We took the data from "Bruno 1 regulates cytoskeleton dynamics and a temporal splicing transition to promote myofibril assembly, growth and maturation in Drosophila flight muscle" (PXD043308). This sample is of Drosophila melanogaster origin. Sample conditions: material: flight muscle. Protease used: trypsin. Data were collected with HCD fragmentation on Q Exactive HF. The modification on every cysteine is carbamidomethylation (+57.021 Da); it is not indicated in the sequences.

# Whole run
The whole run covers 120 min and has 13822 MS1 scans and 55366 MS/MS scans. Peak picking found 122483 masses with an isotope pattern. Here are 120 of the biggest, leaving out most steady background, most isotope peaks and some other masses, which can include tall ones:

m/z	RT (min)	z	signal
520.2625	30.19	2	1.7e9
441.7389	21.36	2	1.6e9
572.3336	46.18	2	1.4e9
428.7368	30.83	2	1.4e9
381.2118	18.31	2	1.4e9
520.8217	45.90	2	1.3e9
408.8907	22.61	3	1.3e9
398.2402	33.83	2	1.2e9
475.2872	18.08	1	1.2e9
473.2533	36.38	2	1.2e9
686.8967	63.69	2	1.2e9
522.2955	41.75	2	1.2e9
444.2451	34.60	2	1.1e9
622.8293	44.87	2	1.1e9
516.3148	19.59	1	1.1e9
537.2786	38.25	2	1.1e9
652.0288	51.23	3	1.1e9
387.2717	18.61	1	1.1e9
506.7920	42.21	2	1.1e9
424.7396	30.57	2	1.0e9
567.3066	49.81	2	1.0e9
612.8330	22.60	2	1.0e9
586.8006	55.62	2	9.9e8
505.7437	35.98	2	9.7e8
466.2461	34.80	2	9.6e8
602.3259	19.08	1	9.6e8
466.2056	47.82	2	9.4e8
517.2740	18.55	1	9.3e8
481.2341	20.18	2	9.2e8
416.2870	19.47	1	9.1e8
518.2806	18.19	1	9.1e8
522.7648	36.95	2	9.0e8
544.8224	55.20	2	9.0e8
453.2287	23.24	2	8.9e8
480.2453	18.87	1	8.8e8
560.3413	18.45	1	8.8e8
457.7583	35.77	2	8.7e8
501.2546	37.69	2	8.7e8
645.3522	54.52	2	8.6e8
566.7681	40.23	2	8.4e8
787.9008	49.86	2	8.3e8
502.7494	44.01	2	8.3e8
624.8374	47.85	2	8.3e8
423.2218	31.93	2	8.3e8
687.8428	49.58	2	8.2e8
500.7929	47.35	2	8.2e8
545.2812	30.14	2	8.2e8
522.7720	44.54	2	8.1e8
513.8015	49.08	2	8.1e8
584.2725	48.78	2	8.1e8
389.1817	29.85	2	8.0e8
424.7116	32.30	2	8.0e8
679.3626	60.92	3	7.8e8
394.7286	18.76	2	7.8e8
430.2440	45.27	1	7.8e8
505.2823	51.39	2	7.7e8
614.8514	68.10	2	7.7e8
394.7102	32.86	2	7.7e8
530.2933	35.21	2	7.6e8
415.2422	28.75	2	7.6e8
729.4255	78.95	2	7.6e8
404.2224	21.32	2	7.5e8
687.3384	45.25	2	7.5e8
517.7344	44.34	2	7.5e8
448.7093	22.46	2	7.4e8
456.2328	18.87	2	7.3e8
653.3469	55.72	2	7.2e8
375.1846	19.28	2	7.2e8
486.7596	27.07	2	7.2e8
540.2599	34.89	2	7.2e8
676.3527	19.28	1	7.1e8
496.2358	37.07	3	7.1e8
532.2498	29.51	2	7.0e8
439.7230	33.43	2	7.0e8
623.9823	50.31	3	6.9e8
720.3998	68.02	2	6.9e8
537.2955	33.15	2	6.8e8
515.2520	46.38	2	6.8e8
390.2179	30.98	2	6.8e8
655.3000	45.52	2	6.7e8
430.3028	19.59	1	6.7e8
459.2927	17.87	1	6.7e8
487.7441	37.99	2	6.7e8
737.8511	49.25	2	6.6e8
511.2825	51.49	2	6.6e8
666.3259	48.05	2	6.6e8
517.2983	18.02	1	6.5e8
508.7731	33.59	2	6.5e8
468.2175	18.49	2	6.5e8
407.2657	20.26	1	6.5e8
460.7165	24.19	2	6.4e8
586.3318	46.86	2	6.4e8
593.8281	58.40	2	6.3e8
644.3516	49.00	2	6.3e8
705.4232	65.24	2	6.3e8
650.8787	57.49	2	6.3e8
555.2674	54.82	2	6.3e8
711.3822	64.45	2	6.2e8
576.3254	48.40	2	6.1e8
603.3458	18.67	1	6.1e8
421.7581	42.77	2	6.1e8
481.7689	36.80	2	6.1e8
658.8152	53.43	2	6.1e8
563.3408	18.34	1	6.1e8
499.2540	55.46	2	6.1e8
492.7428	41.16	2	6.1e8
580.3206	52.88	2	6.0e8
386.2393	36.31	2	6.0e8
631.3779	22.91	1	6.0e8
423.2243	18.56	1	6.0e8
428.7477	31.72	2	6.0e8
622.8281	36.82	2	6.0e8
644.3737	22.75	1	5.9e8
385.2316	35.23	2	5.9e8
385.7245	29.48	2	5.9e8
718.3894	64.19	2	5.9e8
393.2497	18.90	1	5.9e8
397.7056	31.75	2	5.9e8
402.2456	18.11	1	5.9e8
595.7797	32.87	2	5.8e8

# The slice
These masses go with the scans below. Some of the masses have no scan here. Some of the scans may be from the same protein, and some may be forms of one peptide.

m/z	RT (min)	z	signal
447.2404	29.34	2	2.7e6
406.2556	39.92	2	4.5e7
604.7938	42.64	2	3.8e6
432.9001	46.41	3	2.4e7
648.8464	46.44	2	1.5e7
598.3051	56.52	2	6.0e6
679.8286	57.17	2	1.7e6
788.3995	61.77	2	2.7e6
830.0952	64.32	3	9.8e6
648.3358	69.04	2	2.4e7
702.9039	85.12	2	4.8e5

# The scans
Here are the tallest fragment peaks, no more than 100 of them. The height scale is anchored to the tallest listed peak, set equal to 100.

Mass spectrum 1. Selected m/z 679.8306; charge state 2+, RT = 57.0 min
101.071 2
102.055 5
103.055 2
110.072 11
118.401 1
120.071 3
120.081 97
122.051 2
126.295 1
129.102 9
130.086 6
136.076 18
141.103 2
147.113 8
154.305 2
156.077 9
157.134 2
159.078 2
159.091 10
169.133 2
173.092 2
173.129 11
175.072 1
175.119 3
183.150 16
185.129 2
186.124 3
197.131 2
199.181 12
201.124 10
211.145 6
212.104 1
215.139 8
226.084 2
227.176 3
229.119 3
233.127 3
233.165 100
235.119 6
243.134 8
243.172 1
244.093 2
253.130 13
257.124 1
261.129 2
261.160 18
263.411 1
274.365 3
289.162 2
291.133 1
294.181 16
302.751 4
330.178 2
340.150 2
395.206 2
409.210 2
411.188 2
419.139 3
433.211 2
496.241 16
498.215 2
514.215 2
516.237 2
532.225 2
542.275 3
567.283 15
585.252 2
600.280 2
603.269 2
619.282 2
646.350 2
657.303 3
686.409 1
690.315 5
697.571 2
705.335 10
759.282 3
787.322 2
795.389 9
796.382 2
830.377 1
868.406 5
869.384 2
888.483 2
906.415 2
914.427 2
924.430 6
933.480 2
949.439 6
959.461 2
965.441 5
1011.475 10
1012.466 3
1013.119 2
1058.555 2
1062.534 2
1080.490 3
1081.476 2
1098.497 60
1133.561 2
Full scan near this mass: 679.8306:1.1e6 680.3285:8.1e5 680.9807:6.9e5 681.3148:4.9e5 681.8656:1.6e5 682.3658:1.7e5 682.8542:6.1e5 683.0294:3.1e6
Peptide: FISSEDLASDFK
ID confidence: almost certain, 99%
Close rivals: none
From: Reticulon-like protein (Rtnl1, E1JHT6)
Assigned peaks:
| m/z | ion |
|---|---|
| 233.165 | a2 |
| 120.081 | Imm-F |
| 1098.497 | y10 |
| 261.160 | b2 |
| 496.241 | y4 |
| 294.181 | y2 |
| 567.283 | y5 |
| 173.129 | int. IS-CO |
| 201.124 | int. IS |
| 129.102 | y1-H2O |
| 795.389 | y7 |
| 147.113 | y1 |
| 924.430 | y8 |
| 130.086 | y1-NH3 |
| 102.055 | Imm-E |
| 1080.490 | y10-H2O |
| 419.139 | int. SSED |
| 229.119 | int. DL |
| 157.134 | int. LA-CO |
| 1081.476 | y10-NH3 |
| 409.210 | y3 |
| 330.178 | b3-H2O |
| 159.078 | int. AS |
| 185.129 | int. LA |
| 906.415 | y8-H2O |
| 175.072 | int. SS |

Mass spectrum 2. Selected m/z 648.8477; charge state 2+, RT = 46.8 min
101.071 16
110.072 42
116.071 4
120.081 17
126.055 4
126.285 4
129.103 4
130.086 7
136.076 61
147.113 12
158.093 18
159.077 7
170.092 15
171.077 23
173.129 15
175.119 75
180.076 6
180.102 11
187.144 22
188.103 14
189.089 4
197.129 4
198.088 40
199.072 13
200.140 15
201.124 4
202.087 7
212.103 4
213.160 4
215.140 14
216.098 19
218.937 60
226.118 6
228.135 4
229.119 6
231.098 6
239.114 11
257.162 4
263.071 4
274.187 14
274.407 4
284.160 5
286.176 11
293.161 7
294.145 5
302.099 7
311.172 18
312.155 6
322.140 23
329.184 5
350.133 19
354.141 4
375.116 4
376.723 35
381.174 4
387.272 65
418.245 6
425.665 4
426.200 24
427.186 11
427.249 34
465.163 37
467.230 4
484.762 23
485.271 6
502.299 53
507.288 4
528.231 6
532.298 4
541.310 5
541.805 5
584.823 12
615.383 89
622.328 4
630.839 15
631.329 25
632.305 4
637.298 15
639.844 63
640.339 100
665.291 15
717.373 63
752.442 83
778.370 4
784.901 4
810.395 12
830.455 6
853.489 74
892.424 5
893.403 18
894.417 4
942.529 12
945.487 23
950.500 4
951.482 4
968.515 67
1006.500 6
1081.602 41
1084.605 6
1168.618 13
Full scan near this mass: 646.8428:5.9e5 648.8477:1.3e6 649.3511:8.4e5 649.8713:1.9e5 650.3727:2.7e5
Peptide: QSIDTHLDLVR
ID confidence: almost certain, 99%
Close rivals: none
From: Reticulon-like protein (Rtnl1, E1JHT6)
Assigned peaks:
| m/z | ion |
|---|---|
| 640.339 | precursor-NH3++ |
| 615.383 | y5 |
| 752.442 | y6 |
| 175.119 | y1 |
| 853.489 | y7 |
| 968.515 | y8 |
| 387.272 | y3 |
| 639.844 | precursor-H2O++ |
| 502.299 | y4 |
| 110.072 | Imm-H |
| 1081.602 | y9 |
| 198.088 | b2-H2O |
| 376.723 | y6++ |
| 427.249 | y7++ |
| 426.200 | b4-H2O |
| 484.762 | y8++ |
| 216.098 | b2 |
| 893.403 | b8-NH3 |
| 311.172 | b3-H2O |
| 158.093 | y1-NH3 |
| 101.071 | a1 |
| 665.291 | b6-NH3 |
| 173.129 | int. SI-CO |
| 188.103 | a2 |
| 274.187 | y2 |
| 199.072 | b2-NH3 |
| 584.823 | y10++ |
| 239.114 | int. TH |
| 427.186 | b4-NH3 |
| 312.155 | b3-NH3 |
| 528.231 | b5-NH3 |
| 418.245 | y7-H2O++ |
| 485.271 | y4-NH3 |
| 229.119 | int. ID |
| 541.310 | y9++ |
| 329.184 | b3 |
| 892.424 | b8-H2O |
| 213.160 | int. LV |
| 778.370 | b7-NH3 |
| 257.162 | y2-NH3 |
| 201.124 | int. SI |
| 951.482 | y8-NH3 |
| 532.298 | y9-H2O++ |
| 950.500 | y8-H2O |
| 354.141 | int. DTH |

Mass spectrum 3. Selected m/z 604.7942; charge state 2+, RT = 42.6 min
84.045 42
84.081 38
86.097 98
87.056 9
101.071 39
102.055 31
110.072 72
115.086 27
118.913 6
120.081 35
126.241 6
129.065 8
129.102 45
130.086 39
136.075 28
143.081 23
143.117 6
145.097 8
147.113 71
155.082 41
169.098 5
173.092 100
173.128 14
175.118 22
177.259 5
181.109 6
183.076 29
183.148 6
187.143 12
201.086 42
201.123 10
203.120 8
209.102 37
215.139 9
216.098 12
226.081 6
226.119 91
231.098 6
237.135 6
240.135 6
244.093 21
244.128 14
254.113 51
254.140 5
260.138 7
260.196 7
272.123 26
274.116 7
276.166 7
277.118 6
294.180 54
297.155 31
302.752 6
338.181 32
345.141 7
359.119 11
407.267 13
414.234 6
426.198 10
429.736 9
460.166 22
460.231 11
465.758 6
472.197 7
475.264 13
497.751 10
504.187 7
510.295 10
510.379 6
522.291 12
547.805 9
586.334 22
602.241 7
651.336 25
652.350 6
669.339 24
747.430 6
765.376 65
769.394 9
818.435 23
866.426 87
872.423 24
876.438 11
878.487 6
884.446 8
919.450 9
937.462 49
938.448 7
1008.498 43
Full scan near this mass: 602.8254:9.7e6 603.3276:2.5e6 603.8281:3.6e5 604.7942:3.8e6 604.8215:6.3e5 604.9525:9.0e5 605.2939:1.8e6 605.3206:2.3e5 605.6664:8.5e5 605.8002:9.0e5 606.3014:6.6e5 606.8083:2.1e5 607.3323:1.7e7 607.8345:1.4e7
Peptide: EAAATNEDIFK
ID confidence: almost certain, 99%
Close rivals: none
From: Reticulon-like protein (Rtnl1, E1JHT6)
Assigned peaks:
| m/z | ion |
|---|---|
| 173.092 | a2 |
| 86.097 | Imm-L/I |
| 866.426 | y7 |
| 147.113 | y1 |
| 765.376 | y6 |
| 294.180 | y2 |
| 254.113 | b3-H2O |
| 937.462 | y8 |
| 129.102 | y1-H2O |
| 1008.498 | y9 |
| 84.045 | Imm-E-H2O |
| 201.086 | b2 |
| 130.086 | y1-NH3 |
| 84.081 | Imm-K-NH3 |
| 120.081 | Imm-F |
| 102.055 | a1 |
| 183.076 | b2-H2O |
| 115.086 | int. AA-CO |
| 272.123 | b3 |
| 651.336 | y5 |
| 143.081 | int. AA |
| 460.166 | int. TNED |
| 244.093 | int. NE |
| 244.128 | a3 |
| 407.267 | y3 |
| 522.291 | y4 |
| 216.098 | int. TN |
| 359.119 | int. NED |
| 460.231 | y8-H2O++ |
| 426.198 | b5-H2O |
| 919.450 | y8-H2O |
| 87.056 | Imm-N |
| 345.141 | int. TNE |
| 226.081 | int. NE-H2O |

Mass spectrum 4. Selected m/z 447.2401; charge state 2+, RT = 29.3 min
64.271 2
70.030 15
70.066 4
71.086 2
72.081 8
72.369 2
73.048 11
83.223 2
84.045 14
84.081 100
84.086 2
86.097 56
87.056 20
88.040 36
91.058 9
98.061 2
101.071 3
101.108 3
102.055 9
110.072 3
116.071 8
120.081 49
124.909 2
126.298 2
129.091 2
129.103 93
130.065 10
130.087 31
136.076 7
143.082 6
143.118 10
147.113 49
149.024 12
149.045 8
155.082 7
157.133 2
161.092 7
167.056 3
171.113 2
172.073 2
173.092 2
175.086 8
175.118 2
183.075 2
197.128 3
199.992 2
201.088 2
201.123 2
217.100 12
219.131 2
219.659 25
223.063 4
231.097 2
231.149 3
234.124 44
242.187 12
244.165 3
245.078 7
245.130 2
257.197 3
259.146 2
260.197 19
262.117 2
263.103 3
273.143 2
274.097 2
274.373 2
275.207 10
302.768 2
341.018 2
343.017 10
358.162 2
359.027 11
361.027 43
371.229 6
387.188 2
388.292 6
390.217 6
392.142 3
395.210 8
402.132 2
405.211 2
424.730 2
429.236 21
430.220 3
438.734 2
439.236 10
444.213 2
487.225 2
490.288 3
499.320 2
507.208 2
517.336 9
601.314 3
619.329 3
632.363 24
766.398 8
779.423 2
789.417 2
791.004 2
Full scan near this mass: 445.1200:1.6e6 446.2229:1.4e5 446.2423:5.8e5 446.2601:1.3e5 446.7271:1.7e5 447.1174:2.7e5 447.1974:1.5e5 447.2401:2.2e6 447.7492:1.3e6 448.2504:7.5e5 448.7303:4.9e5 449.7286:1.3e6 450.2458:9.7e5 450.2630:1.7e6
Peptide: NFDELKK
ID confidence: almost certain, 99%
Close rivals: none
From: Reticulon-like protein (Rtnl1, E1JHT6)
Assigned peaks:
| m/z | ion |
|---|---|
| 84.081 | Imm-K-NH3 |
| 129.103 | y1-H2O |
| 86.097 | Imm-L/I |
| 120.081 | Imm-F |
| 147.113 | y1 |
| 234.124 | a2 |
| 88.040 | Imm-D |
| 130.087 | y1-NH3 |
| 632.363 | y5 |
| 87.056 | a1 |
| 84.045 | Imm-E-H2O |
| 275.207 | y2 |
| 517.336 | y4 |
| 102.055 | Imm-E |
| 388.292 | y3 |
| 390.217 | y6++ |
| 371.229 | int. ELK |
| 101.108 | Imm-K |
| 257.197 | y2-H2O |
| 392.142 | int. FDE |
| 262.117 | b2 |
| 499.320 | y4-H2O |
| 358.162 | int. DEL |
| 779.423 | y6 |
| 438.734 | precursor-NH3++ |

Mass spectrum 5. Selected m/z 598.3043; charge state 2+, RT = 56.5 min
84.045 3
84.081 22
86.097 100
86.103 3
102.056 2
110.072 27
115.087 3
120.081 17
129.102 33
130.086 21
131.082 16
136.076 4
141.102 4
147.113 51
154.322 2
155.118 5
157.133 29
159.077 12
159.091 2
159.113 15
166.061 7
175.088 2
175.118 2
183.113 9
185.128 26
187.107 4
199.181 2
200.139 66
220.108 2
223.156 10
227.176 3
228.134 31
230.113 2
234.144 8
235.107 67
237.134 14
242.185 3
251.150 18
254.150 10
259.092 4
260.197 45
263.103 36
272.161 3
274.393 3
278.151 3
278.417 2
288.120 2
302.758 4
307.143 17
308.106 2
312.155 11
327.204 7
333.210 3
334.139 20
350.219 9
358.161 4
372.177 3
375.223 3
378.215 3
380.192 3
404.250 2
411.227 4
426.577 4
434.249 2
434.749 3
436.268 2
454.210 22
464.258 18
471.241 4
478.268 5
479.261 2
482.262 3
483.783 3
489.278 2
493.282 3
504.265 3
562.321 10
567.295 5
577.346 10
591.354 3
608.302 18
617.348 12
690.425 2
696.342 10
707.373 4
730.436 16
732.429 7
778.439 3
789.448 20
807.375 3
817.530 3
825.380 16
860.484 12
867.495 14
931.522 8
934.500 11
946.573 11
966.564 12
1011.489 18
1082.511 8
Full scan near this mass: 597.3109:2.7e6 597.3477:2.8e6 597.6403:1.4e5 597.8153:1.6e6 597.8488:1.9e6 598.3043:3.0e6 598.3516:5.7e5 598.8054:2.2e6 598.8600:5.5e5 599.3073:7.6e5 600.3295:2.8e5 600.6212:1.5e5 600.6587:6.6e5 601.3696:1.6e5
Peptide: IASVEEIFCK
ID confidence: almost certain, 99%
Close rivals: none
From: Reticulon-like protein (Rtnl1, E1JHT6)
Assigned peaks:
| m/z | ion |
|---|---|
| 86.097 | Imm-L/I |
| 147.113 | y1 |
| 129.102 | y1-H2O |
| 157.133 | a2 |
| 185.128 | b2 |
| 84.081 | Imm-K-NH3 |
| 454.210 | y3 |
| 130.086 | y1-NH3 |
| 1011.489 | y8 |
| 120.081 | Imm-F |
| 307.143 | y2 |
| 825.380 | y6 |
| 696.342 | y5 |
| 254.150 | b3-H2O |
| 1082.511 | y9 |
| 567.295 | y4 |
| 471.241 | int. VEEI |
| 358.161 | int. VEE |
| 84.045 | Imm-E-H2O |
| 272.161 | b3 |
| 482.262 | b5-H2O |
| 372.177 | int. EEI |
| 807.375 | y6-H2O |
| 102.056 | Imm-E |
Looks chimeric with: NIVHILEDIK, 2+, precursor 597.35. Ions: b2 228.134, y2 260.197, b3 327.204, y3 375.223, b4 464.258, y4 504.265, b5 577.346, y5 617.348, b6 690.425, y6 730.436, y7 867.495, b8 934.500, y8 966.564

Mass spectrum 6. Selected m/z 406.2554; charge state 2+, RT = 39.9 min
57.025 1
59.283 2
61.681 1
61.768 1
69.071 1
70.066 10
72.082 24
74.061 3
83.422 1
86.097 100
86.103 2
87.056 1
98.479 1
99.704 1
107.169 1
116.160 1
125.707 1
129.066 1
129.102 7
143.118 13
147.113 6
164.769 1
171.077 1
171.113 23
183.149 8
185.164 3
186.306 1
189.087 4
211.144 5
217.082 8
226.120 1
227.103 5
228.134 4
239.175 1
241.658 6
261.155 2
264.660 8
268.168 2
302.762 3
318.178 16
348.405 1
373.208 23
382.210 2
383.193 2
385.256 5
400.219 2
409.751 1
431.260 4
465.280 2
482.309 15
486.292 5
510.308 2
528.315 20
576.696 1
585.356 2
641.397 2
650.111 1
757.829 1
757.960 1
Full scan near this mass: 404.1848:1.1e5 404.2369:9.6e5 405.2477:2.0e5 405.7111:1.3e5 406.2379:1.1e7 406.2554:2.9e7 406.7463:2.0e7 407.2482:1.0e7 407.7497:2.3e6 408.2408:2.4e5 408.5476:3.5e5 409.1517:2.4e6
Peptide: VAIPIGNK
ID confidence: almost certain, 99%
Close rivals: none
From: Reticulon-like protein (Rtnl1, E1JHT6)
Assigned peaks:
| m/z | ion |
|---|---|
| 86.097 | Imm-L/I |
| 72.082 | Imm-V |
| 171.113 | b2 |
| 528.315 | y5 |
| 318.178 | y3 |
| 143.118 | a2 |
| 70.066 | Imm-P |
| 264.660 | y5++ |
| 183.149 | int. IP-CO |
| 129.102 | y1-H2O |
| 147.113 | y1 |
| 211.144 | int. IP |
| 431.260 | y4 |
| 382.210 | int. PIGN |
| 268.168 | int. PIG |
| 261.155 | y2 |
| 641.397 | y6 |
| 87.056 | Imm-N |
Looks chimeric with: GGIVLPEK, 2+, precursor 406.75. Ions: b3 228.134, y3 373.208, y4 486.292, y5 585.356

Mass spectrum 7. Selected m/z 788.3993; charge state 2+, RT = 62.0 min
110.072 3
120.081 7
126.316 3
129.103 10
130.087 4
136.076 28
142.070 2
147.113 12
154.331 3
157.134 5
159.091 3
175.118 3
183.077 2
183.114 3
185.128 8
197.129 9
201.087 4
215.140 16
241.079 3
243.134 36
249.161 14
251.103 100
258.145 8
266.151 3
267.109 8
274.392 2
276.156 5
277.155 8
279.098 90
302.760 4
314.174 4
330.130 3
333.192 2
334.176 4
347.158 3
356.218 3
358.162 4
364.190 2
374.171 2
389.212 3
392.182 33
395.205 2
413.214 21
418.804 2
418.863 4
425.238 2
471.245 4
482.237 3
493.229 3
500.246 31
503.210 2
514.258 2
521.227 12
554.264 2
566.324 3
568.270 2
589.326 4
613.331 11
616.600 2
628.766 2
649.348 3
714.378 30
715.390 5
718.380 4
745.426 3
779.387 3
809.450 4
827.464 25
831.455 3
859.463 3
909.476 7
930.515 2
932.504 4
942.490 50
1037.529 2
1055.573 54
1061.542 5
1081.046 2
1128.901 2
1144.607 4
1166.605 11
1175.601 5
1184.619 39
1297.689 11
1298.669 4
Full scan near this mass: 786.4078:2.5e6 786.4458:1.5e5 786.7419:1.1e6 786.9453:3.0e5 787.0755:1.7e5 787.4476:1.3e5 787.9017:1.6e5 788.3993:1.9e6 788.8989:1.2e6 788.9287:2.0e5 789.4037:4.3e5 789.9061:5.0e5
Peptide: DYLELDLTLSHEK
ID confidence: almost certain, 99%
Close rivals: none
From: Reticulon-like protein (Rtnl1, E1JHT6)
Assigned peaks:
| m/z | ion |
|---|---|
| 251.103 | a2 |
| 279.098 | b2 |
| 1055.573 | y9 |
| 942.490 | y8 |
| 1184.619 | y10 |
| 243.134 | int. LE |
| 392.182 | b3 |
| 500.246 | y4 |
| 714.378 | y6 |
| 136.076 | Imm-Y |
| 827.464 | y7 |
| 413.214 | y3 |
| 215.140 | int. LT |
| 249.161 | int. YL-CO |
| 521.227 | b4 |
| 147.113 | y1 |
| 1297.689 | y11 |
| 613.331 | y5 |
| 1166.605 | y10-H2O |
| 129.103 | y1-H2O |
| 197.129 | int. LT-H2O |
| 258.145 | y2-H2O |
| 277.155 | int. YL |
| 267.109 | int. HE |
| 276.156 | y2 |
| 130.087 | y1-NH3 |
| 809.450 | y7-H2O |
| 358.162 | int. ELD |
| 471.245 | int. LELD |
| 649.348 | y11++ |
| 110.072 | Imm-H |
| 493.229 | a4 |
| 779.387 | precursor-H2O++ |
| 356.218 | int. LEL |
| 482.237 | y4-H2O |
| 374.171 | b3-H2O |
| 364.190 | a3 |
| 395.205 | y3-H2O |
| 503.210 | b4-H2O |

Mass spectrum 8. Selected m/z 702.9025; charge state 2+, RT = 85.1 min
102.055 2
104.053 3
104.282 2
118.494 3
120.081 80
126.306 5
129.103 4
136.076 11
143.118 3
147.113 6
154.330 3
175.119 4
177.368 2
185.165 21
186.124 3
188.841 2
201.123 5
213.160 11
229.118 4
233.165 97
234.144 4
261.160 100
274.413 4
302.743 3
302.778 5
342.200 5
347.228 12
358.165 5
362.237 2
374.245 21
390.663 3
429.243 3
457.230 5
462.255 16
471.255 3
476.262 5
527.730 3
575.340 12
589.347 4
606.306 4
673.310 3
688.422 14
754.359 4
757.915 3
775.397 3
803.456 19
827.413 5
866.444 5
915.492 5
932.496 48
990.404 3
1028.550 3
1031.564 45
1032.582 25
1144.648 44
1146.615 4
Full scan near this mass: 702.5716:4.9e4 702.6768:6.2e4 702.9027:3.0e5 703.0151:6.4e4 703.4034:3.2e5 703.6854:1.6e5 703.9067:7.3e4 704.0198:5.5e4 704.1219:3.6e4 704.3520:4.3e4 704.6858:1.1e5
Peptide: LFLVEDIIDSIK
ID confidence: almost certain, 99%
Close rivals: none
From: Reticulon-like protein (Rtnl1, E1JHT6)
Assigned peaks:
| m/z | ion |
|---|---|
| 261.160 | b2 |
| 233.165 | a2 |
| 120.081 | Imm-F |
| 932.496 | y8 |
| 1031.564 | y9 |
| 1144.648 | y10 |
| 374.245 | b3 |
| 185.165 | int. LV-CO |
| 803.456 | y7 |
| 462.255 | y4 |
| 688.422 | y6 |
| 575.340 | y5 |
| 347.228 | y3 |
| 213.160 | int. LV |
| 147.113 | y1 |
| 457.230 | int. LVED |
| 201.123 | int. SI |
| 229.118 | int. VE |
| 129.103 | y1-H2O |
| 102.055 | Imm-E |

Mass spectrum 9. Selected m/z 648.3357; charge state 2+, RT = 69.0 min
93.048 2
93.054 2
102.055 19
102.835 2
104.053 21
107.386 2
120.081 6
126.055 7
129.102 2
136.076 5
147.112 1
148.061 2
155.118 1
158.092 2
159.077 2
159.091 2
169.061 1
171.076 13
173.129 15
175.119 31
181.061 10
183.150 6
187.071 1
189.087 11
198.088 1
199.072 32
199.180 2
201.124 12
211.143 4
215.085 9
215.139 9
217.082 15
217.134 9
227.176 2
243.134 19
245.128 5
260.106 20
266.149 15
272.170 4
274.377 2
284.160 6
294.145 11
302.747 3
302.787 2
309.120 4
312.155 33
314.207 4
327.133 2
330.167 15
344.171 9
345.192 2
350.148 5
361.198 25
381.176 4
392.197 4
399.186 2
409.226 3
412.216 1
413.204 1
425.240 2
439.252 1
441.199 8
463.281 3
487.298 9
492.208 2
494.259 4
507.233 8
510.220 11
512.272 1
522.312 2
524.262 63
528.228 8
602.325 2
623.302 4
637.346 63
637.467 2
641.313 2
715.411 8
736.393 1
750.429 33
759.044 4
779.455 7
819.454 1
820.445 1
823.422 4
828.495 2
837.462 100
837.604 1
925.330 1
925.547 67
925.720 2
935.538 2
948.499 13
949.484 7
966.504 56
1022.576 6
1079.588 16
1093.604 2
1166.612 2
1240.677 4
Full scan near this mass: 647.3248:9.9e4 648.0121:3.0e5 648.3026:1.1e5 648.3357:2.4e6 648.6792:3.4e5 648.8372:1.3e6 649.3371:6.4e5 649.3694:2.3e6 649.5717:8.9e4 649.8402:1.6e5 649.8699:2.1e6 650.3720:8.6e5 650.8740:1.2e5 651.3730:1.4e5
Peptide: ESLESLIYWR
ID confidence: almost certain, 99%
Close rivals: none
From: a variant or close relative of Reticulon-like protein (Rtnl1, E1JHT6)
Assigned peaks:
| m/z | ion |
|---|---|
| 837.462 | y6 |
| 524.262 | y3 |
| 637.346 | y4 |
| 966.504 | y7 |
| 750.429 | y5 |
| 312.155 | b3-H2O |
| 199.072 | b2-H2O |
| 175.119 | y1 |
| 361.198 | y2 |
| 243.134 | int. LE |
| 102.055 | a1 |
| 1079.588 | y8 |
| 330.167 | b3 |
| 173.129 | int. SL-CO |
| 217.082 | b2 |
| 948.499 | y7-H2O |
| 201.124 | int. SL |
| 189.087 | a2 |
| 344.171 | y2-NH3 |
| 215.139 | int. LE-CO |
| 507.233 | y3-NH3 |
| 441.199 | b4-H2O |
| 528.228 | b5-H2O |
| 949.484 | y7-NH3 |
| 350.148 | int. YW |
| 136.076 | Imm-Y |
| 314.207 | int. SLI |
| 1166.612 | y9 |
| 159.091 | Imm-W |
| 199.180 | int. LI-CO |
| 227.176 | int. LI |
| 641.313 | b6-H2O |
| 158.092 | y1-NH3 |
| 819.454 | y6-H2O |

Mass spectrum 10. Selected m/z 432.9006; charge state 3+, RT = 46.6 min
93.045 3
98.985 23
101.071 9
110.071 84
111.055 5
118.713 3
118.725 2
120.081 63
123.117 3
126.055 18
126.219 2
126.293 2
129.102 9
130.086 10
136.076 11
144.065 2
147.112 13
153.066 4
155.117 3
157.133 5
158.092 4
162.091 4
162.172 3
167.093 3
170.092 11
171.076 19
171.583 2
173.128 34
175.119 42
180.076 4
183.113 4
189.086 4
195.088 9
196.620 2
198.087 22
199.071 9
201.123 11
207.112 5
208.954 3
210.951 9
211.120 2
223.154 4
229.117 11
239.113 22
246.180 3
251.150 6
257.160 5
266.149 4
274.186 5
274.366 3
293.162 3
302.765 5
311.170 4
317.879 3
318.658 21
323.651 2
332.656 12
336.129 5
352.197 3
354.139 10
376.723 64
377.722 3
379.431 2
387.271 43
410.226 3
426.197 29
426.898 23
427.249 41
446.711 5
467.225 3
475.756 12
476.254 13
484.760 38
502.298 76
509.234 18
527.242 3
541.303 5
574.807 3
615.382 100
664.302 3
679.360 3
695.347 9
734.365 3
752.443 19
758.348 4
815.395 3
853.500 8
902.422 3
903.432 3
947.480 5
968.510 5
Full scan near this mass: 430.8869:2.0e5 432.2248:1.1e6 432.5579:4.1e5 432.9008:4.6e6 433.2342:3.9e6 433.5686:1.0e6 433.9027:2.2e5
Same neutral mass as scan 2, in a different charge state and at about the same time. Recurring here: scan 2's y4, y5, y6, y6++, y7++, y8, y8++ and y9++.
Peptide: QSIDTHLDLVR
ID confidence: almost certain, 99%
Close rivals: none
From: Reticulon-like protein (Rtnl1, E1JHT6)
Assigned peaks:
| m/z | ion |
|---|---|
| 615.382 | y5 |
| 110.071 | Imm-H |
| 502.298 | y4 |
| 376.723 | y6++ |
| 387.271 | y3 |
| 175.119 | y1 |
| 427.249 | y7++ |
| 484.760 | y8++ |
| 173.128 | int. SI-CO |
| 426.197 | b4-H2O |
| 426.898 | precursor-H2O+++ |
| 198.087 | b2-H2O |
| 239.113 | int. TH |
| 752.443 | y6 |
| 476.254 | y8-H2O++ isotope |
| 332.656 | b6-H2O++ |
| 475.756 | y8-H2O++ |
| 229.117 | int. ID |
| 201.123 | int. SI |
| 354.139 | int. DTH |
| 199.071 | b2-NH3 |
| 101.071 | a1 |
| 251.150 | int. HL |
| 968.510 | y8 |
| 541.303 | y9++ |
| 274.186 | y2 |
| 446.711 | b8-H2O++ |
| 257.160 | y2-NH3 |
| 336.129 | int. DTH-H2O |
| 223.154 | int. HL-CO |
| 183.113 | int. SI-H2O |
| 158.092 | y1-NH3 |
| 311.170 | b3-H2O |
| 527.242 | b5-H2O |
| 467.225 | int. IDTH |
| 664.302 | b6-H2O |
| 352.197 | int. THL |
| 211.120 | int. TH-CO |

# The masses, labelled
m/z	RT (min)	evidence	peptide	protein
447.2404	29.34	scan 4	NFDELKK	Rtnl1
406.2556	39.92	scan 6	VAIPIGNK	Rtnl1
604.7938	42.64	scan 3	EAAATNEDIFK	Rtnl1
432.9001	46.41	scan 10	QSIDTHLDLVR	Rtnl1
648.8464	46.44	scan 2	QSIDTHLDLVR	Rtnl1
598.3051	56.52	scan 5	IASVEEIFCK	Rtnl1
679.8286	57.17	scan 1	FISSEDLASDFK	Rtnl1
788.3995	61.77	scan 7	DYLELDLTLSHEK	Rtnl1
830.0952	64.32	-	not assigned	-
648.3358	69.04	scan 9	ESLESLIYWR	a variant or close relative of Rtnl1
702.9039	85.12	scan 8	LFLVEDIIDSIK	Rtnl1

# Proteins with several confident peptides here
- Scans 1, 2, 3, 4, 5, 6, 7, 8, 9 and 10: 9 peptides of Reticulon-like protein (Rtnl1, E1JHT6) or of its close relatives.